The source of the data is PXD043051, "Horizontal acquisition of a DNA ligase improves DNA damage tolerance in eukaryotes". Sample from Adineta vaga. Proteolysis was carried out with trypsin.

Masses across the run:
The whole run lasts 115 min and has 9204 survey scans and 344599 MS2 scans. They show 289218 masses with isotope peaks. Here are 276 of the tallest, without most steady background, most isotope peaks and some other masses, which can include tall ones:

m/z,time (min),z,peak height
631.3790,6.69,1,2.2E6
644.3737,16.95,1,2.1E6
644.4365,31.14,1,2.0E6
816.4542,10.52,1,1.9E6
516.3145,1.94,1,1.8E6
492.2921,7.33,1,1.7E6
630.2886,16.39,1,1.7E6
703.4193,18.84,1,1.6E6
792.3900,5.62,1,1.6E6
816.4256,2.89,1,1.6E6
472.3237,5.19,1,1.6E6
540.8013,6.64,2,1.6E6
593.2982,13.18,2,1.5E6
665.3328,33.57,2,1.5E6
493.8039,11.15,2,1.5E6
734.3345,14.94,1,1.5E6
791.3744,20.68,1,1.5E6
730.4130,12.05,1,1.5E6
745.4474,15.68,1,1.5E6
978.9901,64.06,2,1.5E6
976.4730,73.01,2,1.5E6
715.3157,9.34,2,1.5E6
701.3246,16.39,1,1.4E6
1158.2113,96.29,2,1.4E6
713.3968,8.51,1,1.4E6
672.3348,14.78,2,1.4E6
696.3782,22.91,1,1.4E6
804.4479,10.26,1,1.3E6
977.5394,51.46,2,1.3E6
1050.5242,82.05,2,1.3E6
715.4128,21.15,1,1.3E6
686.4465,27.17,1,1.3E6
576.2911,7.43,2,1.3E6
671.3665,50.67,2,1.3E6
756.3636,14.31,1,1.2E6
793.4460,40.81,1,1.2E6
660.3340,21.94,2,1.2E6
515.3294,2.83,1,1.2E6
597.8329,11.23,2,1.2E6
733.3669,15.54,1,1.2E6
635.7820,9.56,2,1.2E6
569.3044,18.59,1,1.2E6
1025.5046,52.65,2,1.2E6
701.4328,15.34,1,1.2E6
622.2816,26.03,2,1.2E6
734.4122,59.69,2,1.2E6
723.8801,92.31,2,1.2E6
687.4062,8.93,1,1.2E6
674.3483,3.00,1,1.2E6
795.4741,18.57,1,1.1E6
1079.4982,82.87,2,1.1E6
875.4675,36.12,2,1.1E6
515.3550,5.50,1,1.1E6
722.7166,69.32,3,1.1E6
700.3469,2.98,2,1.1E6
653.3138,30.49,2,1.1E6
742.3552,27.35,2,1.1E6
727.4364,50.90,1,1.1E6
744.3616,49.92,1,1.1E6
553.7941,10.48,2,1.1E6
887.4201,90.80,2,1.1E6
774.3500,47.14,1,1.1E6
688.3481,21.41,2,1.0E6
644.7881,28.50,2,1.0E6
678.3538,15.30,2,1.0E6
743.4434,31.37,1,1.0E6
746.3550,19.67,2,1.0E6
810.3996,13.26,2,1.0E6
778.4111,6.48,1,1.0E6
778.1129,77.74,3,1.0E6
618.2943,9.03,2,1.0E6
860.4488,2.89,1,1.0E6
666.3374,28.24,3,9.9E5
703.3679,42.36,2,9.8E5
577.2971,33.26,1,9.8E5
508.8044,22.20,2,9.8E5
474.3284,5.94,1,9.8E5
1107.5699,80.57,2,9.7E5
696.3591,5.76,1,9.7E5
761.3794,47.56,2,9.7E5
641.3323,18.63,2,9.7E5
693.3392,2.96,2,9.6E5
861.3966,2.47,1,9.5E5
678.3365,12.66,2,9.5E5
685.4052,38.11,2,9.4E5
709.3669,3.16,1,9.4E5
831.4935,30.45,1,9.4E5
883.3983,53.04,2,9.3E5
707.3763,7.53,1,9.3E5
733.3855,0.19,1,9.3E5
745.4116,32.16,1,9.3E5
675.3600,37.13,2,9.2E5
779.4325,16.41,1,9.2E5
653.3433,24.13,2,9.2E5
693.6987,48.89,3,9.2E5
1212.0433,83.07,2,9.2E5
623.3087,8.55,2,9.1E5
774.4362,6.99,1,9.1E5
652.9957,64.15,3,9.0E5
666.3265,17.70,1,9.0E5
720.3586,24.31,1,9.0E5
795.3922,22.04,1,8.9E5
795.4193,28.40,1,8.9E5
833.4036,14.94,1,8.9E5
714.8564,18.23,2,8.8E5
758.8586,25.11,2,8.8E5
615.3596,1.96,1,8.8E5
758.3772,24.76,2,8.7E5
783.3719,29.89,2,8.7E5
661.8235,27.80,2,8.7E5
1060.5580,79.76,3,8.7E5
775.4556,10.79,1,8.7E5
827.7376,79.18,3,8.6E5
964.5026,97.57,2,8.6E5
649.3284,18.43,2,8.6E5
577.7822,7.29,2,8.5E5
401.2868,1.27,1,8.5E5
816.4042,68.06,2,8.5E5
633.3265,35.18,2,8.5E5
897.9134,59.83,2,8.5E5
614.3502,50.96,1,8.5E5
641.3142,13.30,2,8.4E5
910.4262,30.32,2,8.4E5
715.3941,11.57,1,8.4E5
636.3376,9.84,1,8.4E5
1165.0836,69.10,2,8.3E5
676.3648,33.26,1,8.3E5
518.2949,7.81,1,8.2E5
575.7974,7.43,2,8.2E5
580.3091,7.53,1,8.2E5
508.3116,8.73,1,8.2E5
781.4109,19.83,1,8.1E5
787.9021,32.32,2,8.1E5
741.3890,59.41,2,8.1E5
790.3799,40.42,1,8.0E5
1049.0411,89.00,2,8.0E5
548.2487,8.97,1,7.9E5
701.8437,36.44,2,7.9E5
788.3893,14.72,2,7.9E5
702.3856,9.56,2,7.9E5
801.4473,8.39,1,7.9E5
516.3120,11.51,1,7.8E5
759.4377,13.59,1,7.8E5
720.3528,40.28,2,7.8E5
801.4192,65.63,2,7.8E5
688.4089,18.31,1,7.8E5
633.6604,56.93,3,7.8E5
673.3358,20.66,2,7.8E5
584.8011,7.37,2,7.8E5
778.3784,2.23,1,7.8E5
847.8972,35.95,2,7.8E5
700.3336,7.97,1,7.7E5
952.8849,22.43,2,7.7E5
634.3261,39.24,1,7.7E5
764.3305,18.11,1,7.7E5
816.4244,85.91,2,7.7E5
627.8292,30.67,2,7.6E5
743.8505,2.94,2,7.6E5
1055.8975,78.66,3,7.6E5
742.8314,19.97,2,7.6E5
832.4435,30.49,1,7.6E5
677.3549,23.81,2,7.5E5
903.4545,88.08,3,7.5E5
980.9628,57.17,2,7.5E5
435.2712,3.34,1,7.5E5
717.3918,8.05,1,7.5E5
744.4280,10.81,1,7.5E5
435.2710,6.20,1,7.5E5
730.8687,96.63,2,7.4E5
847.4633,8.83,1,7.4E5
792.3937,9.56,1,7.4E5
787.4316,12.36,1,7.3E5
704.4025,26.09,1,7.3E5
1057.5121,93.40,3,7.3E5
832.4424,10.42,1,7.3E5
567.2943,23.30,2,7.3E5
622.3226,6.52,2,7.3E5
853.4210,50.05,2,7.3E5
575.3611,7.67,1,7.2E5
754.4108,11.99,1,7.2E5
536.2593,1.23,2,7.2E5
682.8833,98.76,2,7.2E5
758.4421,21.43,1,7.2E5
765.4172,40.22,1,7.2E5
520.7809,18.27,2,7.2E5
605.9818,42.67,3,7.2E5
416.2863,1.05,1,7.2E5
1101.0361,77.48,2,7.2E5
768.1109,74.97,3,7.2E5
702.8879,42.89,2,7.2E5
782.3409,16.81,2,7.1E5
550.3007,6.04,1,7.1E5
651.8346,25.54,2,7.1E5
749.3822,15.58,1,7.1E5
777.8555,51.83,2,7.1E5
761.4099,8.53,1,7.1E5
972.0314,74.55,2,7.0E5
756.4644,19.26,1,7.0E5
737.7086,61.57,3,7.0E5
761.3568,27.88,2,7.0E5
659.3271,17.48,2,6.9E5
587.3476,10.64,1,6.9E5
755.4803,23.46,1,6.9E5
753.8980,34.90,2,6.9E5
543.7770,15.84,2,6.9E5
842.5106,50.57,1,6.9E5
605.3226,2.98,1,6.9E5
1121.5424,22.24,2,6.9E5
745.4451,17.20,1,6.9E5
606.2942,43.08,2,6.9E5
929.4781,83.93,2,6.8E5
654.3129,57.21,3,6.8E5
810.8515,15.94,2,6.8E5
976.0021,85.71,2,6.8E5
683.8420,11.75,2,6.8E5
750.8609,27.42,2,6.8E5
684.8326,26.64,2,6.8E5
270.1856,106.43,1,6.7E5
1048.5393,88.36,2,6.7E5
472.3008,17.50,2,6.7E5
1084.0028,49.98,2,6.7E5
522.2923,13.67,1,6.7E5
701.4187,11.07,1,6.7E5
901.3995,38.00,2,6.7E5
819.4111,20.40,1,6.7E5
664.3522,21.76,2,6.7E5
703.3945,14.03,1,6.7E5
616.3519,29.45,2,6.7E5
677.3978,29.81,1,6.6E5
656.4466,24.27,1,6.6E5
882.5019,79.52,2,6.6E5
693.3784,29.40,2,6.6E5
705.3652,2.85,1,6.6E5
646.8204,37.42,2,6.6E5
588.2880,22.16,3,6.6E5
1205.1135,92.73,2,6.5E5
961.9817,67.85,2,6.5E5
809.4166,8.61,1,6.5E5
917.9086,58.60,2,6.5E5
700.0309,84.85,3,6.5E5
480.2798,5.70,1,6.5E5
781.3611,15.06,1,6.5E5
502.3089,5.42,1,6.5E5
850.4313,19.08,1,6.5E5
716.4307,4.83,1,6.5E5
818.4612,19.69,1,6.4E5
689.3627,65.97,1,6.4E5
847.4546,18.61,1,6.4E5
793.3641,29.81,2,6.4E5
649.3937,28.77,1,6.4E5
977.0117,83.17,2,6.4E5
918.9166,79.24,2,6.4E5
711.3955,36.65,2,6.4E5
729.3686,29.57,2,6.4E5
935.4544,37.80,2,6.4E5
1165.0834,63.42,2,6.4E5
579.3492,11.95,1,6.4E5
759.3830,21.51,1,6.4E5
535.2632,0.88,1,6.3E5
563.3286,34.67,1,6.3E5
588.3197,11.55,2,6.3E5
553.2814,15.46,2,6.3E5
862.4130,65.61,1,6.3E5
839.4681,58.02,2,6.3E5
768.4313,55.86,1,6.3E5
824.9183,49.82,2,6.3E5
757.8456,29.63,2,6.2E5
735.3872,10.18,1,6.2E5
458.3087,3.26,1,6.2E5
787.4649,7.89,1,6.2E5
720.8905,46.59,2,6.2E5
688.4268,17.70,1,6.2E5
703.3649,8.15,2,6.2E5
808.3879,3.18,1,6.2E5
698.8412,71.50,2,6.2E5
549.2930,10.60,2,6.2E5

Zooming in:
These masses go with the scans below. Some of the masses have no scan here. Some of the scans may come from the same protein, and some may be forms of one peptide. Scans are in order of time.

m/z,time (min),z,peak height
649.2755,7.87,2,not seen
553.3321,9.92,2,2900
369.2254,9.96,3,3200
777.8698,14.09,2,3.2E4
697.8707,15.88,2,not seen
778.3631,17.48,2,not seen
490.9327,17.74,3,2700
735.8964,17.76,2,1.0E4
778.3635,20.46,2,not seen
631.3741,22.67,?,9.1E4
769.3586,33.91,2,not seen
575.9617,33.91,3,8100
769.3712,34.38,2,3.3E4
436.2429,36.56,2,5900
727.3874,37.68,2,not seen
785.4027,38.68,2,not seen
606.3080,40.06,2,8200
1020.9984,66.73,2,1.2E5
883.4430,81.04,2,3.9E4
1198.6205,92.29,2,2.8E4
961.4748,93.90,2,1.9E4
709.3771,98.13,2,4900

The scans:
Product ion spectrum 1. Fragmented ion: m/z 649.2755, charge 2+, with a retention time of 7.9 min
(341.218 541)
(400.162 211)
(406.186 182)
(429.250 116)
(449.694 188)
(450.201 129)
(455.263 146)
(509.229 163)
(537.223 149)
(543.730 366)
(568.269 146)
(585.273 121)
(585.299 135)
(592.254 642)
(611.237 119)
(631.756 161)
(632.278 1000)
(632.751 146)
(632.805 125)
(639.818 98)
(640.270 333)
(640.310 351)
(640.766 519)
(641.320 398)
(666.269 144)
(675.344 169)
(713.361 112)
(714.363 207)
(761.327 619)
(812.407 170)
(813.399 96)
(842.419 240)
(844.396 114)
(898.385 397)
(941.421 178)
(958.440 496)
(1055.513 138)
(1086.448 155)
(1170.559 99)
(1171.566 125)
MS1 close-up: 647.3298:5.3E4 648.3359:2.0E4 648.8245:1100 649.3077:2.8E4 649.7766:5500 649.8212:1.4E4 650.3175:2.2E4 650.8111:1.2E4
Assignments:
632.28  y5
592.25  y10^2+
761.33  y6
640.77  prec-NH3^2+
898.39  y7
543.73  y9^2+
640.27  prec-H2O^2+
400.16  b4
449.69  y7^2+
406.19  y3
509.23  a5
1086.45  y9
537.22  b5
666.27  b6
Top candidate: NPGMHEPEC(cam)AR
Reliability: 0.99
Source protein: Uncharacterized protein (IZO911_LOCUS19547, A0A814JCN5, Adineta steineri)
Likely also present: KDNVQQMNPPK (2+), giving y3 341.22, y4 455.26, b5 585.30, b6 713.36, y6 714.36, y7 842.42, b7 844.40, b8 958.44, y10 1170.56

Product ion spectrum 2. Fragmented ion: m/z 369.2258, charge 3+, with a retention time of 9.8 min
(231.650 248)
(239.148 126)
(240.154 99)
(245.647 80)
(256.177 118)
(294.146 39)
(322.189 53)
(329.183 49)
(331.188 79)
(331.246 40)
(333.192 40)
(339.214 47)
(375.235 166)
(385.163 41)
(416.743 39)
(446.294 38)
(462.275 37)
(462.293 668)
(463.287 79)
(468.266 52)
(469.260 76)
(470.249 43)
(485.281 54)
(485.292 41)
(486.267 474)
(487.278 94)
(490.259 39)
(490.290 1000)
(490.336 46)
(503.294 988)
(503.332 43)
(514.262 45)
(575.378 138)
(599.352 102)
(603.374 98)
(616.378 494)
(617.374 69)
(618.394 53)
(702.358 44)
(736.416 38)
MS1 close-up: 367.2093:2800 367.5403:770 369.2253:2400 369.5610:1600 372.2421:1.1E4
Assignments:
490.29  b4
503.29  y4
462.29  a4
616.38  y5
486.27  y4-NH3
375.24  y3
575.38  a5
239.15  b2-NH3
256.18  b2
599.35  y5-NH3
603.37  b5
245.65  b4^2+
485.28  y4-H2O
329.18  int(IQS)
416.74  y7-H2O^2+
736.42  y6-NH3
Top candidate: VRPHIQSLR
Reliability: 0.99
Source protein: Uncharacterized protein (IZO911_LOCUS19547, A0A814JCN5, Adineta steineri)

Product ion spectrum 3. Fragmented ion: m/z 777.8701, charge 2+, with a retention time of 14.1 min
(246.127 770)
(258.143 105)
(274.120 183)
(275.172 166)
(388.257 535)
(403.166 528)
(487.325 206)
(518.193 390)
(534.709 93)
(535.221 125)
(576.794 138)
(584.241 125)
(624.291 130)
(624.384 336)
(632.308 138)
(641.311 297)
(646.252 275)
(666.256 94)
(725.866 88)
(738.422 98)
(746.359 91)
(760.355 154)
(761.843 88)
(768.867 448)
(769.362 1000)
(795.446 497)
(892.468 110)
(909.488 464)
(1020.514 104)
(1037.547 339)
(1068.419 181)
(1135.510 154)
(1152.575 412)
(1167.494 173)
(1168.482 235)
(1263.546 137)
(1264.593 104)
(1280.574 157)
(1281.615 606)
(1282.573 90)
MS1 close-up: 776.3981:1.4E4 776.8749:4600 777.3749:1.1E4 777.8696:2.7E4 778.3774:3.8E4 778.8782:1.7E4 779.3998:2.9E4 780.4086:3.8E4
Assignments:
769.36  prec-NH3^2+
246.13  a2
1281.62  y11
388.26  y3
403.17  b3
795.45  y7
909.49  y8
768.87  prec-H2O^2+
1152.58  y10
518.19  b4
1037.55  y9
624.38  y5
641.31  y11^2+
646.25  b5
487.33  y4
274.12  b2
1068.42  b9
1167.49  b10
275.17  y2
1280.57  b11
632.31  y11-H2O^2+
576.79  y10^2+
1263.55  b11-NH3
584.24  b10^2+
892.47  y8-NH3
258.14  y2-NH3
1264.59  y11-NH3
1020.51  y9-NH3
738.42  y6
534.71  b9^2+
Top candidate: C(cam)IEDQNGNHVIQK
Reliability: 0.99
Source protein: Uncharacterized protein (IZO911_LOCUS19547, A0A814JCN5, Adineta steineri)

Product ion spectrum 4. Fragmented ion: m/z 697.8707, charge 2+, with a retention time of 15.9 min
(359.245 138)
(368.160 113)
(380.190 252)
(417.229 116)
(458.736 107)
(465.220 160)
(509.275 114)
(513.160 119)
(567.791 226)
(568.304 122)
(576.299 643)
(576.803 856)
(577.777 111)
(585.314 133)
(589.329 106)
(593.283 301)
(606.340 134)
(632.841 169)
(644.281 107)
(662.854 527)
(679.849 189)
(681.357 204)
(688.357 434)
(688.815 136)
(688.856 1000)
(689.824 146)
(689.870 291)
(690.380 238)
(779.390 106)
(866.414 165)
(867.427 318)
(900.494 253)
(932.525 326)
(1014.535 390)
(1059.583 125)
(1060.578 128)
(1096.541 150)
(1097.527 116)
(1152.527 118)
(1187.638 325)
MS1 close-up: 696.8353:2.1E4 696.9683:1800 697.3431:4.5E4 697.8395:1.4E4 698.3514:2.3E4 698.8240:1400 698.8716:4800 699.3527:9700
Assignments: no assignments
Top candidate: unidentified

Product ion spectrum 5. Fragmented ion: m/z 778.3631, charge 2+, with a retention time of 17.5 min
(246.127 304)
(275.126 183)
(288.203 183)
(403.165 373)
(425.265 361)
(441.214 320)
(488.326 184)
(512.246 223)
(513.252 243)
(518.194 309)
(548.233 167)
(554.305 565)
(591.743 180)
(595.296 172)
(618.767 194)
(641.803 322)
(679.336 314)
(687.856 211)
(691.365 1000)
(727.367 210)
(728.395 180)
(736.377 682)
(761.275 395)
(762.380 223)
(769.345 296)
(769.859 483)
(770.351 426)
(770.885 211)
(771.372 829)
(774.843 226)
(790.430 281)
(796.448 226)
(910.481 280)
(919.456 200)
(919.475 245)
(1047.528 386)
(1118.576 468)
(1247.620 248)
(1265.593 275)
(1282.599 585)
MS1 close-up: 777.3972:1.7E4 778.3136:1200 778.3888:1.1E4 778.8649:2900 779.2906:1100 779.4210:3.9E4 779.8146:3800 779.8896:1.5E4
Assignments:
1282.60  y11
769.86  prec-NH3^2+
761.28  b6
403.17  b3
641.80  y11^2+
518.19  b4
246.13  a2
769.35  prec-H2O^2+
910.48  y8
1265.59  y11-NH3
Top candidate: C(cam)IEDQN(deam)GNHVIQK
Reliability: 0.35
Source protein: Uncharacterized protein (IZO911_LOCUS19547, A0A814JCN5, Adineta steineri), if the peptide is right

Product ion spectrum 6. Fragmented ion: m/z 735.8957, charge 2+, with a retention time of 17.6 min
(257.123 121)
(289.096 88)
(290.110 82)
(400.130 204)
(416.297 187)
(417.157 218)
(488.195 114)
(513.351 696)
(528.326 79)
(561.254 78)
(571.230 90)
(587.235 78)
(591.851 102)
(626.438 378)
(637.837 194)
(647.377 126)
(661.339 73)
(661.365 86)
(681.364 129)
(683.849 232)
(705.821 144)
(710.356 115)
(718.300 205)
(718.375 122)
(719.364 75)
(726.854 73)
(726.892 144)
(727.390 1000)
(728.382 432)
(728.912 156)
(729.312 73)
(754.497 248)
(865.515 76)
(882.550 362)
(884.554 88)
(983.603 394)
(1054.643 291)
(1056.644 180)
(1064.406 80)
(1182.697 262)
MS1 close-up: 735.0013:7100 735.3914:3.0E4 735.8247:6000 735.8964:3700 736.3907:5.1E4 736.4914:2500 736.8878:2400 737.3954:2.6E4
Assignments:
727.39  prec-NH3^2+
513.35  y4
983.60  y8
626.44  y5
882.55  y7
1054.64  y9
1182.70  y10
754.50  y6
417.16  b3
400.13  b3-NH3
416.30  y3
726.89  prec-H2O^2+
647.38  y11-NH3^2+
257.12  int(QQ)
488.20  b4
591.85  y10^2+
571.23  b5-H2O
289.10  b2
865.52  y7-NH3
Top candidate: C(cam)QQATQQLPLKR
Reliability: 0.99
Source protein: Protein transport protein Sec31A (JYZ213_LOCUS27892, A0A814XPT3, Adineta steineri)

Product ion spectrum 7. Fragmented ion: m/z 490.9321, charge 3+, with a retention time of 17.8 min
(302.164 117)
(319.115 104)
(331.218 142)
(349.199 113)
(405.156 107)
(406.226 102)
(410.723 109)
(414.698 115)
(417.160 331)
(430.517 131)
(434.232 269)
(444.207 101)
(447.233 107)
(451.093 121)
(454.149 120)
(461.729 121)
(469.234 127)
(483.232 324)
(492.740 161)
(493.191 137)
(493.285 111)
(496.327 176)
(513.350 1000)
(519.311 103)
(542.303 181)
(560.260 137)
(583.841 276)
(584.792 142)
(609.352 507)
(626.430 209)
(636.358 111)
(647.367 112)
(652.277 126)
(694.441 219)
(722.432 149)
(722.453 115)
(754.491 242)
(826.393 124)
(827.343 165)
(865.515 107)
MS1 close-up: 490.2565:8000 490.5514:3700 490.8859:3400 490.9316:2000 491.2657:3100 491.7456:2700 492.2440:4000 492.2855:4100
The same neutral mass as scan 6, at another charge and at about the same time. Shared peaks include that scan's b3, y4, y5 and y6.
Assignments:
513.35  y4
417.16  b3
754.49  y6
626.43  y5
496.33  y4-NH3
827.34  b7-H2O
647.37  y11-NH3^2+
865.52  y7-NH3
519.31  y9-NH3^2+
Top candidate: C(cam)QQATQQLPLKR
Reliability: 0.90
Source protein: Protein transport protein Sec31A (JYZ213_LOCUS27892, A0A814XPT3, Adineta steineri)

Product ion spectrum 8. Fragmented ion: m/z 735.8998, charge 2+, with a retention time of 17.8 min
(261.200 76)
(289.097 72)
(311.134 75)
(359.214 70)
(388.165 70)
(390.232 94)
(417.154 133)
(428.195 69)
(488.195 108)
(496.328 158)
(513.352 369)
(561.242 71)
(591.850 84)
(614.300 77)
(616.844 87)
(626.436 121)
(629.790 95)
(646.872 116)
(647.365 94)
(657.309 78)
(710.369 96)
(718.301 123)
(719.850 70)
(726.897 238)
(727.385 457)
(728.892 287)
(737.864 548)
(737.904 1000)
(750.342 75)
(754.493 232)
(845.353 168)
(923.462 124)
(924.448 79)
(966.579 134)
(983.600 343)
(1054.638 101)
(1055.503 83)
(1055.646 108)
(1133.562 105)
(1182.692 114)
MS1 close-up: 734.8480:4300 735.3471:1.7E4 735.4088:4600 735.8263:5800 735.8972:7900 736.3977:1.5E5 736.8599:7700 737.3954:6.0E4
The same precursor as scan 6 and at about the same time. Recurring here: that scan's b4, y4, y5, y6, y8, y9, y10 and y10^2+.
Assignments:
727.39  prec-NH3^2+
513.35  y4
983.60  y8
726.90  prec-H2O^2+
754.49  y6
845.35  b7
496.33  y4-NH3
966.58  y8-NH3
417.15  b3
626.44  y5
646.87  y11-H2O^2+
1182.69  y10
488.20  b4
1055.65  y9 isotope
1054.64  y9
647.37  y11-NH3^2+
591.85  y10^2+
1055.50  b9
289.10  b2
Top candidate: C(cam)QQATQQLPLKR
Reliability: 0.99
Source protein: Protein transport protein Sec31A (JYZ213_LOCUS27892, A0A814XPT3, Adineta steineri)

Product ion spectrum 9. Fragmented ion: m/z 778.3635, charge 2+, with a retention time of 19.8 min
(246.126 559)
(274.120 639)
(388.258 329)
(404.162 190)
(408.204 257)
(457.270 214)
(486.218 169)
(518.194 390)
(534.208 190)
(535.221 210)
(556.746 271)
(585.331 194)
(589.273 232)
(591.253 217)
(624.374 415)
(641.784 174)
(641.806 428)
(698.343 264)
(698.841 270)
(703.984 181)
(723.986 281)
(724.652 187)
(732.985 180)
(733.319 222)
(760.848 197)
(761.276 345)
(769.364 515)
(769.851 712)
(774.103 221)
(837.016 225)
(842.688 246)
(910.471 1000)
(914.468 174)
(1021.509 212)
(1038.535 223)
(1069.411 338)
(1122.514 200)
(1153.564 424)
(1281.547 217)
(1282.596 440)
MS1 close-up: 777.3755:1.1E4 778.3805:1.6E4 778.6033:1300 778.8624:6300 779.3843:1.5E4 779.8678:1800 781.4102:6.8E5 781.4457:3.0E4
Compared with scan 3, this peptide measures about 0.99 Da heavier. The peaks in common include that scan's b2, b4, y3 and y5. Shifted by that mass: scan 3's b9 to 1069.41, b11 to 1281.55, y8 to 910.47, y9 to 1038.54, y10 to 1153.56.
Assignments:
910.47  y8
769.85  prec-NH3^2+
274.12  b2
246.13  a2
769.36  prec-H2O^2+
1282.60  y11
641.81  y11^2+
1153.56  y10
624.37  y5
518.19  b4
761.28  b6
1069.41  b9
388.26  y3
698.84  y12^2+ isotope
698.34  y12^2+
1038.54  y9
1281.55  b11
1021.51  y9-NH3
486.22  int(IEDQ)
Top candidate: C(cam)IEDQN(deam)GNHVIQK
Reliability: 0.90
Alternatives: C(cam)IEDQNGN(deam)HVIQK (confidence 0.10)
Too few site-determining ions to place the modification firmly.
Source protein: Uncharacterized protein (IZO911_LOCUS19547, A0A814JCN5, Adineta steineri)

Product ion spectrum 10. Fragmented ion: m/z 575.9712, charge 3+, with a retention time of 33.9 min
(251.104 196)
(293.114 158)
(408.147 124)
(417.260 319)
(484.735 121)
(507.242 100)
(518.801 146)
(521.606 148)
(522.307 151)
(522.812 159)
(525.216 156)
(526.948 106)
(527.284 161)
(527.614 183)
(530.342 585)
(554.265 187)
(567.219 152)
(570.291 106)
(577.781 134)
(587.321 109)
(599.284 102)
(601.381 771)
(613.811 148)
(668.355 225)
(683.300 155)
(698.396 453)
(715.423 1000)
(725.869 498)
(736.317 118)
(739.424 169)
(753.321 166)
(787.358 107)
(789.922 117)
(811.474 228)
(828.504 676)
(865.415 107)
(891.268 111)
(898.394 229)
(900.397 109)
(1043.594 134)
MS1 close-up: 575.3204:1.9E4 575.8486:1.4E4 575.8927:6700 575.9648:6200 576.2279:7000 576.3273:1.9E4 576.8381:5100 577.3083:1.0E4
Assignments:
715.42  y6
601.38  y5
828.50  y7
530.34  y4
725.87  y12^2+
698.40  y6-NH3
417.26  y3
898.39  b7
811.47  y7-NH3
668.36  y11^2+
554.27  b4
527.61  y13^3+ 2nd isotope
753.32  b6-NH3
527.28  y13^3+ isotope
522.81  y9^2+ isotope
293.11  int(YE)
683.30  b5
522.31  y9^2+
1043.59  y9
789.92  y13^2+
526.95  y13^3+
570.29  prec-NH3^3+
Top candidate: FKDYESQLNALNKR
Reliability: 0.99
Source protein: Uncharacterized protein (IZO911_LOCUS19547, A0A814JCN5, Adineta steineri)

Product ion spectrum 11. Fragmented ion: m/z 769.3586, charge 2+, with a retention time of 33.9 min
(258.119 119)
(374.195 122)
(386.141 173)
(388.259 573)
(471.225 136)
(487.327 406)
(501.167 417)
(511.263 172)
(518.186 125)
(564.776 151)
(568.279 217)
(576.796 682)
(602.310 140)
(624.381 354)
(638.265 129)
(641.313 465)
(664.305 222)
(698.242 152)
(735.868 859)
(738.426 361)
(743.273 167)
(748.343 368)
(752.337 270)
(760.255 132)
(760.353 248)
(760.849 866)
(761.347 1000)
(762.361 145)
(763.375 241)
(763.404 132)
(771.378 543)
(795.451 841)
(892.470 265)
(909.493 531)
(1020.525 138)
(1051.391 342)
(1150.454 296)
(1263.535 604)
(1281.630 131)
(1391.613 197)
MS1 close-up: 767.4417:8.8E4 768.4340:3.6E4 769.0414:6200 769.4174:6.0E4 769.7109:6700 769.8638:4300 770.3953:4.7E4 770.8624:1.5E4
Relative to scan 3, this peptide measures about 17.02 Da lighter. Recurring here: that scan's y4, y5, y6, y7, y8, y10^2+, y11 and y11^2+. Shifted by that mass: that scan's b3 to 386.14, b4 to 501.17, b9 to 1051.39, b10 to 1150.45, b11 to 1263.54.
Assignments:
761.35  prec-NH3^2+ isotope
760.85  prec-NH3^2+
795.45  y7
576.80  y10^2+
1263.54  b11
388.26  y3
909.49  y8
641.31  y11^2+
501.17  b4
487.33  y4
738.43  y6
624.38  y5
1051.39  b9
1150.45  b10
892.47  y8-NH3
760.35  prec-H2O^2+
568.28  y10-NH3^2+
1391.61  b12
386.14  b3
743.27  b6
1020.53  y9-NH3
1281.63  y11
Top candidate: C(pyrocam)IEDQNGNHVIQK
Reliability: 0.75
Source protein: Uncharacterized protein (IZO911_LOCUS19547, A0A814JCN5, Adineta steineri), if the peptide is right

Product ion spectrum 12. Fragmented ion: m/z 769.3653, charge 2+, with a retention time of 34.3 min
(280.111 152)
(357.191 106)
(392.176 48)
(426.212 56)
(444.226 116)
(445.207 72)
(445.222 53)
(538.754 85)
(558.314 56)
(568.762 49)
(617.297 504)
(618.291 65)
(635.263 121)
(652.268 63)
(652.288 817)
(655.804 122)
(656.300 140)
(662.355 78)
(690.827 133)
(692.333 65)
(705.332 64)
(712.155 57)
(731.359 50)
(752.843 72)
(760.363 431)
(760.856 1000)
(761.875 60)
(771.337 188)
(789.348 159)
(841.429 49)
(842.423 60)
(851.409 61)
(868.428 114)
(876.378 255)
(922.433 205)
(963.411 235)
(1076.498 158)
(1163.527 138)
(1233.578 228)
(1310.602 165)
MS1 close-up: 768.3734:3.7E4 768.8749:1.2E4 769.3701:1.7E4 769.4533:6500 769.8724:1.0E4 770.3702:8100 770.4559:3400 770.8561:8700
Assignments: no assignments
Top candidate: unknown

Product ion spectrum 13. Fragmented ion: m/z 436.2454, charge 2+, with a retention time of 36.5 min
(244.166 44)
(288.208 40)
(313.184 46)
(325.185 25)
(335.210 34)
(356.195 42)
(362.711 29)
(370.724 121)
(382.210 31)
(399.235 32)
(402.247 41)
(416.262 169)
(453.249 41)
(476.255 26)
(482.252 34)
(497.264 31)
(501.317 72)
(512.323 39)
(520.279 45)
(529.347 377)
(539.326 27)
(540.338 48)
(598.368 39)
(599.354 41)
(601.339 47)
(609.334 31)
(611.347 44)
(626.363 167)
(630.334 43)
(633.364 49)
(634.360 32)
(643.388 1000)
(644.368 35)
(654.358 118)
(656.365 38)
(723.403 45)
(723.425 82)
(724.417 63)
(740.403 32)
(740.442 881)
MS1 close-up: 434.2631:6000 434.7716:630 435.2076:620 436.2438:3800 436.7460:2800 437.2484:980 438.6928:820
Assignments:
643.39  y5
740.44  y6
529.35  y4
416.26  y3
626.36  y5-NH3
370.72  y6^2+
356.20  int(NLQ)
453.25  int(PNLQ)
512.32  y4-NH3
399.24  y3-NH3
325.19  int(PNL)
Top candidate: MPNLQLR
Reliability: 0.95
Source protein: Uncharacterized protein (IZO911_LOCUS19547, A0A814JCN5, Adineta steineri)

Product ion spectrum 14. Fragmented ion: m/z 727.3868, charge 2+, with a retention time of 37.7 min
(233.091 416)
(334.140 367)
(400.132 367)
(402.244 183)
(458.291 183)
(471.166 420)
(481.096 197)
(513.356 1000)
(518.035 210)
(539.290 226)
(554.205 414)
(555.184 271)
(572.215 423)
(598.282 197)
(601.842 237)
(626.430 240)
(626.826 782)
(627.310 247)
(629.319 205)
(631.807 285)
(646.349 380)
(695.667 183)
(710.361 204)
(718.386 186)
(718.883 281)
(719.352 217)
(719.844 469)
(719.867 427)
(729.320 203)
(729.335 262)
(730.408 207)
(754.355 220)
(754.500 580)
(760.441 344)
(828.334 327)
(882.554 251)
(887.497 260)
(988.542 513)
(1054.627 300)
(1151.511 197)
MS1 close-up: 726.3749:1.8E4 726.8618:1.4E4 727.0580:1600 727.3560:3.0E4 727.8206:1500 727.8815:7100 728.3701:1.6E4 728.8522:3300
Assignments:
513.36  y4
754.50  y6
572.22  b5
471.17  b4
554.21  b5-H2O
400.13  b3
828.33  b7
1054.63  y9
631.81  b11-NH3^2+
718.88  prec-NH3^2+
555.18  b5-NH3
882.55  y7
626.43  y5
718.39  prec-H2O^2+
Top candidate: C(cam)QQ(-nh3)ATQQLPLKR
Reliability: 0.35
Alternatives: C(cam)Q(-nh3)QATQQLPLKR (confidence 0.35)
Too few site-determining ions to place the modification firmly.
Source protein: Protein transport protein Sec31A (JYZ213_LOCUS27892, A0A814XPT3, Adineta steineri), if the peptide is right

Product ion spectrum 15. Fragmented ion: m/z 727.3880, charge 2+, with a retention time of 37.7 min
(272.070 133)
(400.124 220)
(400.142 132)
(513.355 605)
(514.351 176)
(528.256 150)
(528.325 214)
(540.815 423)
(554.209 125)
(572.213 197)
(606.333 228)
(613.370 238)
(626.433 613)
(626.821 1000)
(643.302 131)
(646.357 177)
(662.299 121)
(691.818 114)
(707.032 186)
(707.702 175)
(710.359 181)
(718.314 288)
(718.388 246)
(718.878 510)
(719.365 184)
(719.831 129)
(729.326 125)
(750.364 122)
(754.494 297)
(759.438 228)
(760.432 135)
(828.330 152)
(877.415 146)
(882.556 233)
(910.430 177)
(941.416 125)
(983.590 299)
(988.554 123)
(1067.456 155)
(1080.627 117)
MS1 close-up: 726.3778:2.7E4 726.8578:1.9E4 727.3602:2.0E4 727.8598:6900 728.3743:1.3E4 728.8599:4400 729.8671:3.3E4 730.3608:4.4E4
Against scan 7, the neutral mass is about 17.01 Da lighter. Recurring here: that scan's y4, y5 and y6.
Assignments:
626.43  y5
513.36  y4
718.88  prec-NH3^2+
983.59  y8
754.49  y6
718.39  prec-H2O^2+
882.56  y7
400.12  b3
572.21  b5
828.33  b7
272.07  b2
554.21  b5-H2O
941.42  b8
Top candidate: C(cam)Q(-nh3)QATQQLPLKR
Reliability: 0.60
Alternatives: C(cam)QQ(-nh3)ATQQLPLKR (confidence 0.10)
Too few site-determining ions to place the modification firmly.
Source protein: Protein transport protein Sec31A (JYZ213_LOCUS27892, A0A814XPT3, Adineta steineri), if the peptide is right

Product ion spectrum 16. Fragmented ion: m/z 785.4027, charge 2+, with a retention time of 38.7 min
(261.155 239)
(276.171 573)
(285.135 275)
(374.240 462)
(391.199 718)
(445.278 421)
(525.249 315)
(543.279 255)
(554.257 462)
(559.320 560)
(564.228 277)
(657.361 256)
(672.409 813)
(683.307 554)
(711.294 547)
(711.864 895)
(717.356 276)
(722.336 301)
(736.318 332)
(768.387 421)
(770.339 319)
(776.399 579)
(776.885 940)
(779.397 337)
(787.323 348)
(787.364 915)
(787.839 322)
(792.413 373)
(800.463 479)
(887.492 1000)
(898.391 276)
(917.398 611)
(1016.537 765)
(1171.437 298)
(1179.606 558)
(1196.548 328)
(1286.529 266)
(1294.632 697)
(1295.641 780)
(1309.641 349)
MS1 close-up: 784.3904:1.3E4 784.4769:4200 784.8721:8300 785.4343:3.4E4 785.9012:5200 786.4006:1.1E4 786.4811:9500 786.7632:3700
Compared with scan 10, the neutral mass is about 156.10 Da lighter. The peaks in common include that scan's b4, b5 and b7. Shifted by that mass: scan 10's y3 to 261.16 (y2 here), y4 to 374.24 (y3 here), y5 to 445.28 (y4 here), y6 to 559.32 (y5 here), y7 to 672.41 (y6 here).
Assignments:
887.49  y8
776.89  prec-NH3^2+
711.86  y12^2+
672.41  y6
1295.64  y11 isotope
1016.54  y9
391.20  b3
1294.63  y11
776.40  prec-H2O^2+
276.17  b2
559.32  y5
1179.61  y10
683.31  b5
800.46  y7
374.24  y3
554.26  b4
445.28  y4
1309.64  b11
1196.55  b10
770.34  b6
898.39  b7
261.16  y2
Top candidate: FKDYESQLNALNK
Reliability: 0.99
Source protein: Uncharacterized protein (IZO911_LOCUS19547, A0A814JCN5, Adineta steineri)

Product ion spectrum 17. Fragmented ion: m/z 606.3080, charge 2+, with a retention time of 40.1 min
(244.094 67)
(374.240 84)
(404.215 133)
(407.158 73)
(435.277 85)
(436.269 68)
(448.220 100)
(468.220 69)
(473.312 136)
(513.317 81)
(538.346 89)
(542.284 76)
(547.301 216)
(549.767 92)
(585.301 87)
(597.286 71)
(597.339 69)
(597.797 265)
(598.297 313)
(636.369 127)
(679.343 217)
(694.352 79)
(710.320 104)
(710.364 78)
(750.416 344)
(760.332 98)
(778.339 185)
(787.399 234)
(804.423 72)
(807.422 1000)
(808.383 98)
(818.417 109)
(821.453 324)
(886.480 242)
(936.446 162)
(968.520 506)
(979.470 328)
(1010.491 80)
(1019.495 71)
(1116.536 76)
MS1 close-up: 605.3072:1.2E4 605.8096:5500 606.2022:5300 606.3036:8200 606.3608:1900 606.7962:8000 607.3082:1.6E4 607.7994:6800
Assignments:
968.52  y8
750.42  y6
821.45  y7
598.30  prec-NH3^2+ isotope
597.80  prec-NH3^2+
473.31  y4
636.37  y5
448.22  int(ANYV)
374.24  y3
804.42  y7-NH3
244.09  b2
Top candidate: DQFANYVVQK
Reliability: 0.98
Source protein: Uncharacterized protein (IZO911_LOCUS19547, A0A814JCN5, Adineta steineri)

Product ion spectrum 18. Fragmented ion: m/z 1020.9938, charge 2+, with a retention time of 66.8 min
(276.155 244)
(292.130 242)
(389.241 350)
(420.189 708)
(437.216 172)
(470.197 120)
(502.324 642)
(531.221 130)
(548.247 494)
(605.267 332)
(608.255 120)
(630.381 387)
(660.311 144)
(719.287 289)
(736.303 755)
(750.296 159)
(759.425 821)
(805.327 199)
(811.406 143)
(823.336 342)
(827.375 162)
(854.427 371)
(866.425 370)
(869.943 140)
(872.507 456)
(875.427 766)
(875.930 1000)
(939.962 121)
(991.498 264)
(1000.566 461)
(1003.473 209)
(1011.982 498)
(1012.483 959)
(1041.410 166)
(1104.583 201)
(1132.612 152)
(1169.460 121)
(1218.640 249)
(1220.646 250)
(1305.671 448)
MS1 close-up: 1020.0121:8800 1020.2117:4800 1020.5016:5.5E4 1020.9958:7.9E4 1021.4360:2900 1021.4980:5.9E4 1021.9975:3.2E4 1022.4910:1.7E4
Assignments:
875.93  y15^2+ isotope
1012.48  prec-NH3^2+
759.43  y6
875.43  y15^2+
736.30  b6
420.19  b3
502.32  y4
1011.98  prec-H2O^2+
548.25  b4
1000.57  y8
872.51  y7
1305.67  y11
630.38  y5
866.43  y15-H2O^2+
389.24  y3
823.34  b7
605.27  b5
719.29  b6-NH3
1218.64  y10
276.16  y2
292.13  b2
805.33  b7-H2O
1041.41  b9
811.41  y14^2+
531.22  b4-NH3
1169.46  b10
Top candidate: YQQQGMSSMQLEQLIEK
Reliability: 0.99
Source protein: Protein transport protein Sec31A (JYZ213_LOCUS27892, A0A814XPT3, Adineta steineri)

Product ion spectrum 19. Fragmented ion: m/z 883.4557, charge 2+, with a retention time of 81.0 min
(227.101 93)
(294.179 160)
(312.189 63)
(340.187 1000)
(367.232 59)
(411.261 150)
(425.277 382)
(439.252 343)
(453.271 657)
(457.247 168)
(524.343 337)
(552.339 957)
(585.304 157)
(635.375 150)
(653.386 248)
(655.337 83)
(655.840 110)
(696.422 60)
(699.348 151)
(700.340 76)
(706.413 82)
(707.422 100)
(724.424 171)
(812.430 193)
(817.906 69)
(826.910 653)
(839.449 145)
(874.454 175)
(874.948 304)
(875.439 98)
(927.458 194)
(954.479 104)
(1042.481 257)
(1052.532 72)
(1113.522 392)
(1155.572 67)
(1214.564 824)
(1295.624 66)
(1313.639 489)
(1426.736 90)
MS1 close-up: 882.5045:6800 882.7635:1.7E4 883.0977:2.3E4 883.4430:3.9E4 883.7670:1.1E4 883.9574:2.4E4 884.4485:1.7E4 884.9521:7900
Assignments:
340.19  b3
552.34  b5
1214.56  y10
453.27  b4
826.91  y14^2+
1313.64  y11
1113.52  y9
425.28  a4
439.25  int(PEIV)
524.34  a5
874.95  prec-NH3^2+
1042.48  y8
653.39  b6
927.46  y7
812.43  y6
874.45  prec-H2O^2+
724.42  b7
457.25  y3
294.18  y2
585.30  y4
699.35  y5
635.38  b6-H2O
839.45  b8
954.48  b9
227.10  int(PE)
1426.74  y12
706.41  b7-H2O
817.91  y14-H2O^2+
1295.62  y11-H2O
312.19  a3
Top candidate: LPEIVTADDLNQYFK
Reliability: 0.99
Source protein: Uncharacterized protein (IZO911_LOCUS19547, A0A814JCN5, Adineta steineri)

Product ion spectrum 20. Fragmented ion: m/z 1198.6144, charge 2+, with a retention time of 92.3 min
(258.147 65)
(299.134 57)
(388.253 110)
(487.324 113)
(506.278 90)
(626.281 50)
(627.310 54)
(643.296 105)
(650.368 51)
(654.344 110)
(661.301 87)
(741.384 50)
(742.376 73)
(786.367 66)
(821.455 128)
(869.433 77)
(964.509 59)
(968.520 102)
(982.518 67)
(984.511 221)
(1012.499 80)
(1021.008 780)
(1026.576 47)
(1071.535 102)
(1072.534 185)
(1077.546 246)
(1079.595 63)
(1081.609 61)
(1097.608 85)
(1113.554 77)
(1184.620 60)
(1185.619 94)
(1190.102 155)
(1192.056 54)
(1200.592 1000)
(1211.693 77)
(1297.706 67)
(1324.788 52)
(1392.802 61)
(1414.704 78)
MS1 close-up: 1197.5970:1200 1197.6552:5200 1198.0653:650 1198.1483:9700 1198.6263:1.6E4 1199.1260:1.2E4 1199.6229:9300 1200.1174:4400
Assignments:
1021.01  y18^2+
1077.55  y19^2+
1190.10  prec-NH3^2+
821.46  y7
487.32  y4
654.34  b6
388.25  y3
968.52  y8
1012.50  y18-NH3^2+
1414.70  y12
869.43  b8
1113.55  b10
982.52  b9
258.15  y2-NH3
964.51  b9-H2O
299.13  int(PNS)
627.31  int(PNSSQL)
741.38  b7
Top candidate: EILPNSSQLMTDVFGNYVIQK
Reliability: 0.99
Source protein: a variant or close relative of Uncharacterized protein (IZO911_LOCUS19547, A0A814JCN5, Adineta steineri)

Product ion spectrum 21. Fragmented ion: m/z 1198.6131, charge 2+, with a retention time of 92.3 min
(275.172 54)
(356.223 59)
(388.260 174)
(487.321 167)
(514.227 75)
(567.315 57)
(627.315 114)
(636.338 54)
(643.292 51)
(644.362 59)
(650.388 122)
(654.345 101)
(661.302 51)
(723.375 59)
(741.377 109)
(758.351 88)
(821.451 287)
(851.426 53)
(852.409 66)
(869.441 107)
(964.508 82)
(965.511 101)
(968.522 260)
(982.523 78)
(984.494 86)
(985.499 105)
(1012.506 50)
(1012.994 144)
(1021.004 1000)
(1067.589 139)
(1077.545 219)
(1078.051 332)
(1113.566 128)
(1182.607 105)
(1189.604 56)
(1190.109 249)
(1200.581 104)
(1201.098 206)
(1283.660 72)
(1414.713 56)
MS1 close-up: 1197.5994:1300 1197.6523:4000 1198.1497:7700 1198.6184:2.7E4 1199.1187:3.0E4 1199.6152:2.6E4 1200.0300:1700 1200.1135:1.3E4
The same precursor as scan 20 and at about the same time. Recurring here: scan 20's b10, y3, y4, y7, y8, y12, y18^2+ and y19^2+.
Assignments:
1021.00  y18^2+
1078.05  y19^2+ isotope
821.45  y7
968.52  y8
1190.11  prec-NH3^2+
1077.55  y19^2+
388.26  y3
487.32  y4
1067.59  y9
1113.57  b10
650.39  y5
627.32  int(PNSSQL)
741.38  b7
869.44  b8
1182.61  y10
654.35  b6
965.51  b9-NH3
964.51  b9-H2O
982.52  b9
514.23  int(PNSSQ)
1283.66  y11
852.41  b8-NH3
356.22  b3
723.38  b7-H2O
567.32  b5
1414.71  y12
1189.60  prec-H2O^2+
275.17  y2
636.34  b6-H2O
851.43  b8-H2O
1012.51  y18-NH3^2+
Top candidate: EILPNSSQLMTDVFGNYVIQK
Reliability: 0.99
Source protein: a variant or close relative of Uncharacterized protein (IZO911_LOCUS19547, A0A814JCN5, Adineta steineri)

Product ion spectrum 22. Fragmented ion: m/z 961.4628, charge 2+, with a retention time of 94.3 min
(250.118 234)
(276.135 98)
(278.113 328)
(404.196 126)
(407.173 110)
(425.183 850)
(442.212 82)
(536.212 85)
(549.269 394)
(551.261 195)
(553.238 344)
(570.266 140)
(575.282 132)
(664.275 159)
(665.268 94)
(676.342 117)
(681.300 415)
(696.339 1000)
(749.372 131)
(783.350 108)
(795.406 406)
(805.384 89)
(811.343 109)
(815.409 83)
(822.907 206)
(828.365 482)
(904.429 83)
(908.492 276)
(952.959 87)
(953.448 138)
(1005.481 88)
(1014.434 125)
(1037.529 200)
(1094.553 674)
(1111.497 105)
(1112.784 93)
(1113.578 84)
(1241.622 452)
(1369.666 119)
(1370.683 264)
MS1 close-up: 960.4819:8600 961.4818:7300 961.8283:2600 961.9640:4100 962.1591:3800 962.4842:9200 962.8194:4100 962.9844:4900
Assignments:
696.34  y5
425.18  b3
1094.55  y9
828.37  b6
1241.62  y10
681.30  b5
795.41  y6
549.27  y4
553.24  b4
278.11  b2
908.49  y7
250.12  a2
822.91  y13^2+
1037.53  y8
551.26  int(FQQF)
664.28  b5-NH3
749.37  y12^2+
1014.43  b8
1369.67  y11
676.34  y11-H2O^2+
407.17  b3-H2O
811.34  b6-NH3
276.14  int(FQ)
536.21  b4-NH3
904.43  y14^2+
Top candidate: NYFQQFGELVFC(cam)EIK
Reliability: 0.99
Source protein: Uncharacterized protein (IZO911_LOCUS19547, A0A814JCN5, Adineta steineri)

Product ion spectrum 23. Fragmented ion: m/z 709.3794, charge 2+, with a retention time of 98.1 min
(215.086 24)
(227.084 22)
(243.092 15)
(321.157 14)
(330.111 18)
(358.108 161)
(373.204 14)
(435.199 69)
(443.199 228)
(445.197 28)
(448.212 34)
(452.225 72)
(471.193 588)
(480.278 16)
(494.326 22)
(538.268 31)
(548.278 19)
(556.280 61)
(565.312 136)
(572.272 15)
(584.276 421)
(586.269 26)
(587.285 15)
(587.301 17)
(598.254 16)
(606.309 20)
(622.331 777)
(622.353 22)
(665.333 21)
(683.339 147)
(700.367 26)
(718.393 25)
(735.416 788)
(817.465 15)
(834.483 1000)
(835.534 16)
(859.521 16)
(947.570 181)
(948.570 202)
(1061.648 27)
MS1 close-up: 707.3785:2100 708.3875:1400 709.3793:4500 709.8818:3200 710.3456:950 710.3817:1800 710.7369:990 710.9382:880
Assignments:
834.48  y7
735.42  y6
622.33  y5
471.19  b4
584.28  b5
443.20  a4
948.57  y8 isotope
947.57  y8
358.11  b3
683.34  b6
565.31  y4
452.23  y3
435.20  y3-NH3
556.28  a5
700.37  prec-H2O^2+
718.39  y6-NH3
215.09  a2
665.33  b6-H2O
548.28  y4-NH3
330.11  a3
817.47  y7-NH3
321.16  y2-NH3
Top candidate: C(pyrocam)VDLIVLGINYR
Reliability: 0.70
Source protein: Uncharacterized protein (IZO911_LOCUS19547, A0A814JCN5, Adineta steineri), if the peptide is right

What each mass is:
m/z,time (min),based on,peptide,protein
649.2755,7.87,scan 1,NPGMHEPEC(cam)AR,Uncharacterized protein (A0A814JCN5)
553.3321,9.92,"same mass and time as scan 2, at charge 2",VRPHIQSLR,Uncharacterized protein (A0A814JCN5)
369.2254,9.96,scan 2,VRPHIQSLR,Uncharacterized protein (A0A814JCN5)
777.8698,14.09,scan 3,C(cam)IEDQNGNHVIQK,Uncharacterized protein (A0A814JCN5)
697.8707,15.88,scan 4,unknown,-
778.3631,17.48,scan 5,C(cam)IEDQN(deam)GNHVIQK (only a guess),"Uncharacterized protein (A0A814JCN5), if the peptide is right"
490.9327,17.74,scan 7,C(cam)QQATQQLPLKR,Protein transport protein Sec31A (A0A814XPT3)
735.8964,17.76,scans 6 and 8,C(cam)QQATQQLPLKR,Protein transport protein Sec31A (A0A814XPT3)
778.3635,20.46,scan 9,C(cam)IEDQN(deam)GNHVIQK (site uncertain),Uncharacterized protein (A0A814JCN5)
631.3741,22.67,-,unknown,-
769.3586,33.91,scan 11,C(pyrocam)IEDQNGNHVIQK (uncertain),"Uncharacterized protein (A0A814JCN5), if the peptide is right"
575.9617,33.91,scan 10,FKDYESQLNALNKR,Uncharacterized protein (A0A814JCN5)
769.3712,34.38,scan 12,unknown,-
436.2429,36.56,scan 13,MPNLQLR,Uncharacterized protein (A0A814JCN5)
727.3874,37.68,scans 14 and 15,C(cam)Q(-nh3)QATQQLPLKR (uncertain),"Protein transport protein Sec31A (A0A814XPT3), if the peptide is right"
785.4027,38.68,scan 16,FKDYESQLNALNK,Uncharacterized protein (A0A814JCN5)
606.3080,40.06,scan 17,DQFANYVVQK,Uncharacterized protein (A0A814JCN5)
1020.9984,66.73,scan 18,YQQQGMSSMQLEQLIEK,Protein transport protein Sec31A (A0A814XPT3)
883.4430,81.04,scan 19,LPEIVTADDLNQYFK,Uncharacterized protein (A0A814JCN5)
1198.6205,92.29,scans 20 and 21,EILPNSSQLMTDVFGNYVIQK,a variant or close relative of Uncharacterized protein (A0A814JCN5)
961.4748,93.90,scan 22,NYFQQFGELVFC(cam)EIK,Uncharacterized protein (A0A814JCN5)
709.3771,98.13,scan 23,C(pyrocam)VDLIVLGINYR (uncertain),"Uncharacterized protein (A0A814JCN5), if the peptide is right"

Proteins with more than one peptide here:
- Scans 1, 2, 3, 9, 10, 13, 16, 17, 19, 20, 21 and 22: 10 peptides of Uncharacterized protein (IZO911_LOCUS19547, A0A814JCN5, Adineta steineri) or of its close relatives. Scans 5, 11 and 23 may belong here too.
- Scans 6, 7, 8 and 18: 2 peptides of Protein transport protein Sec31A (JYZ213_LOCUS27892, A0A814XPT3, Adineta steineri). These scans cover residues 679-695 and 1072-1083 of its 1165 residues. Scans 14 and 15 may belong here too.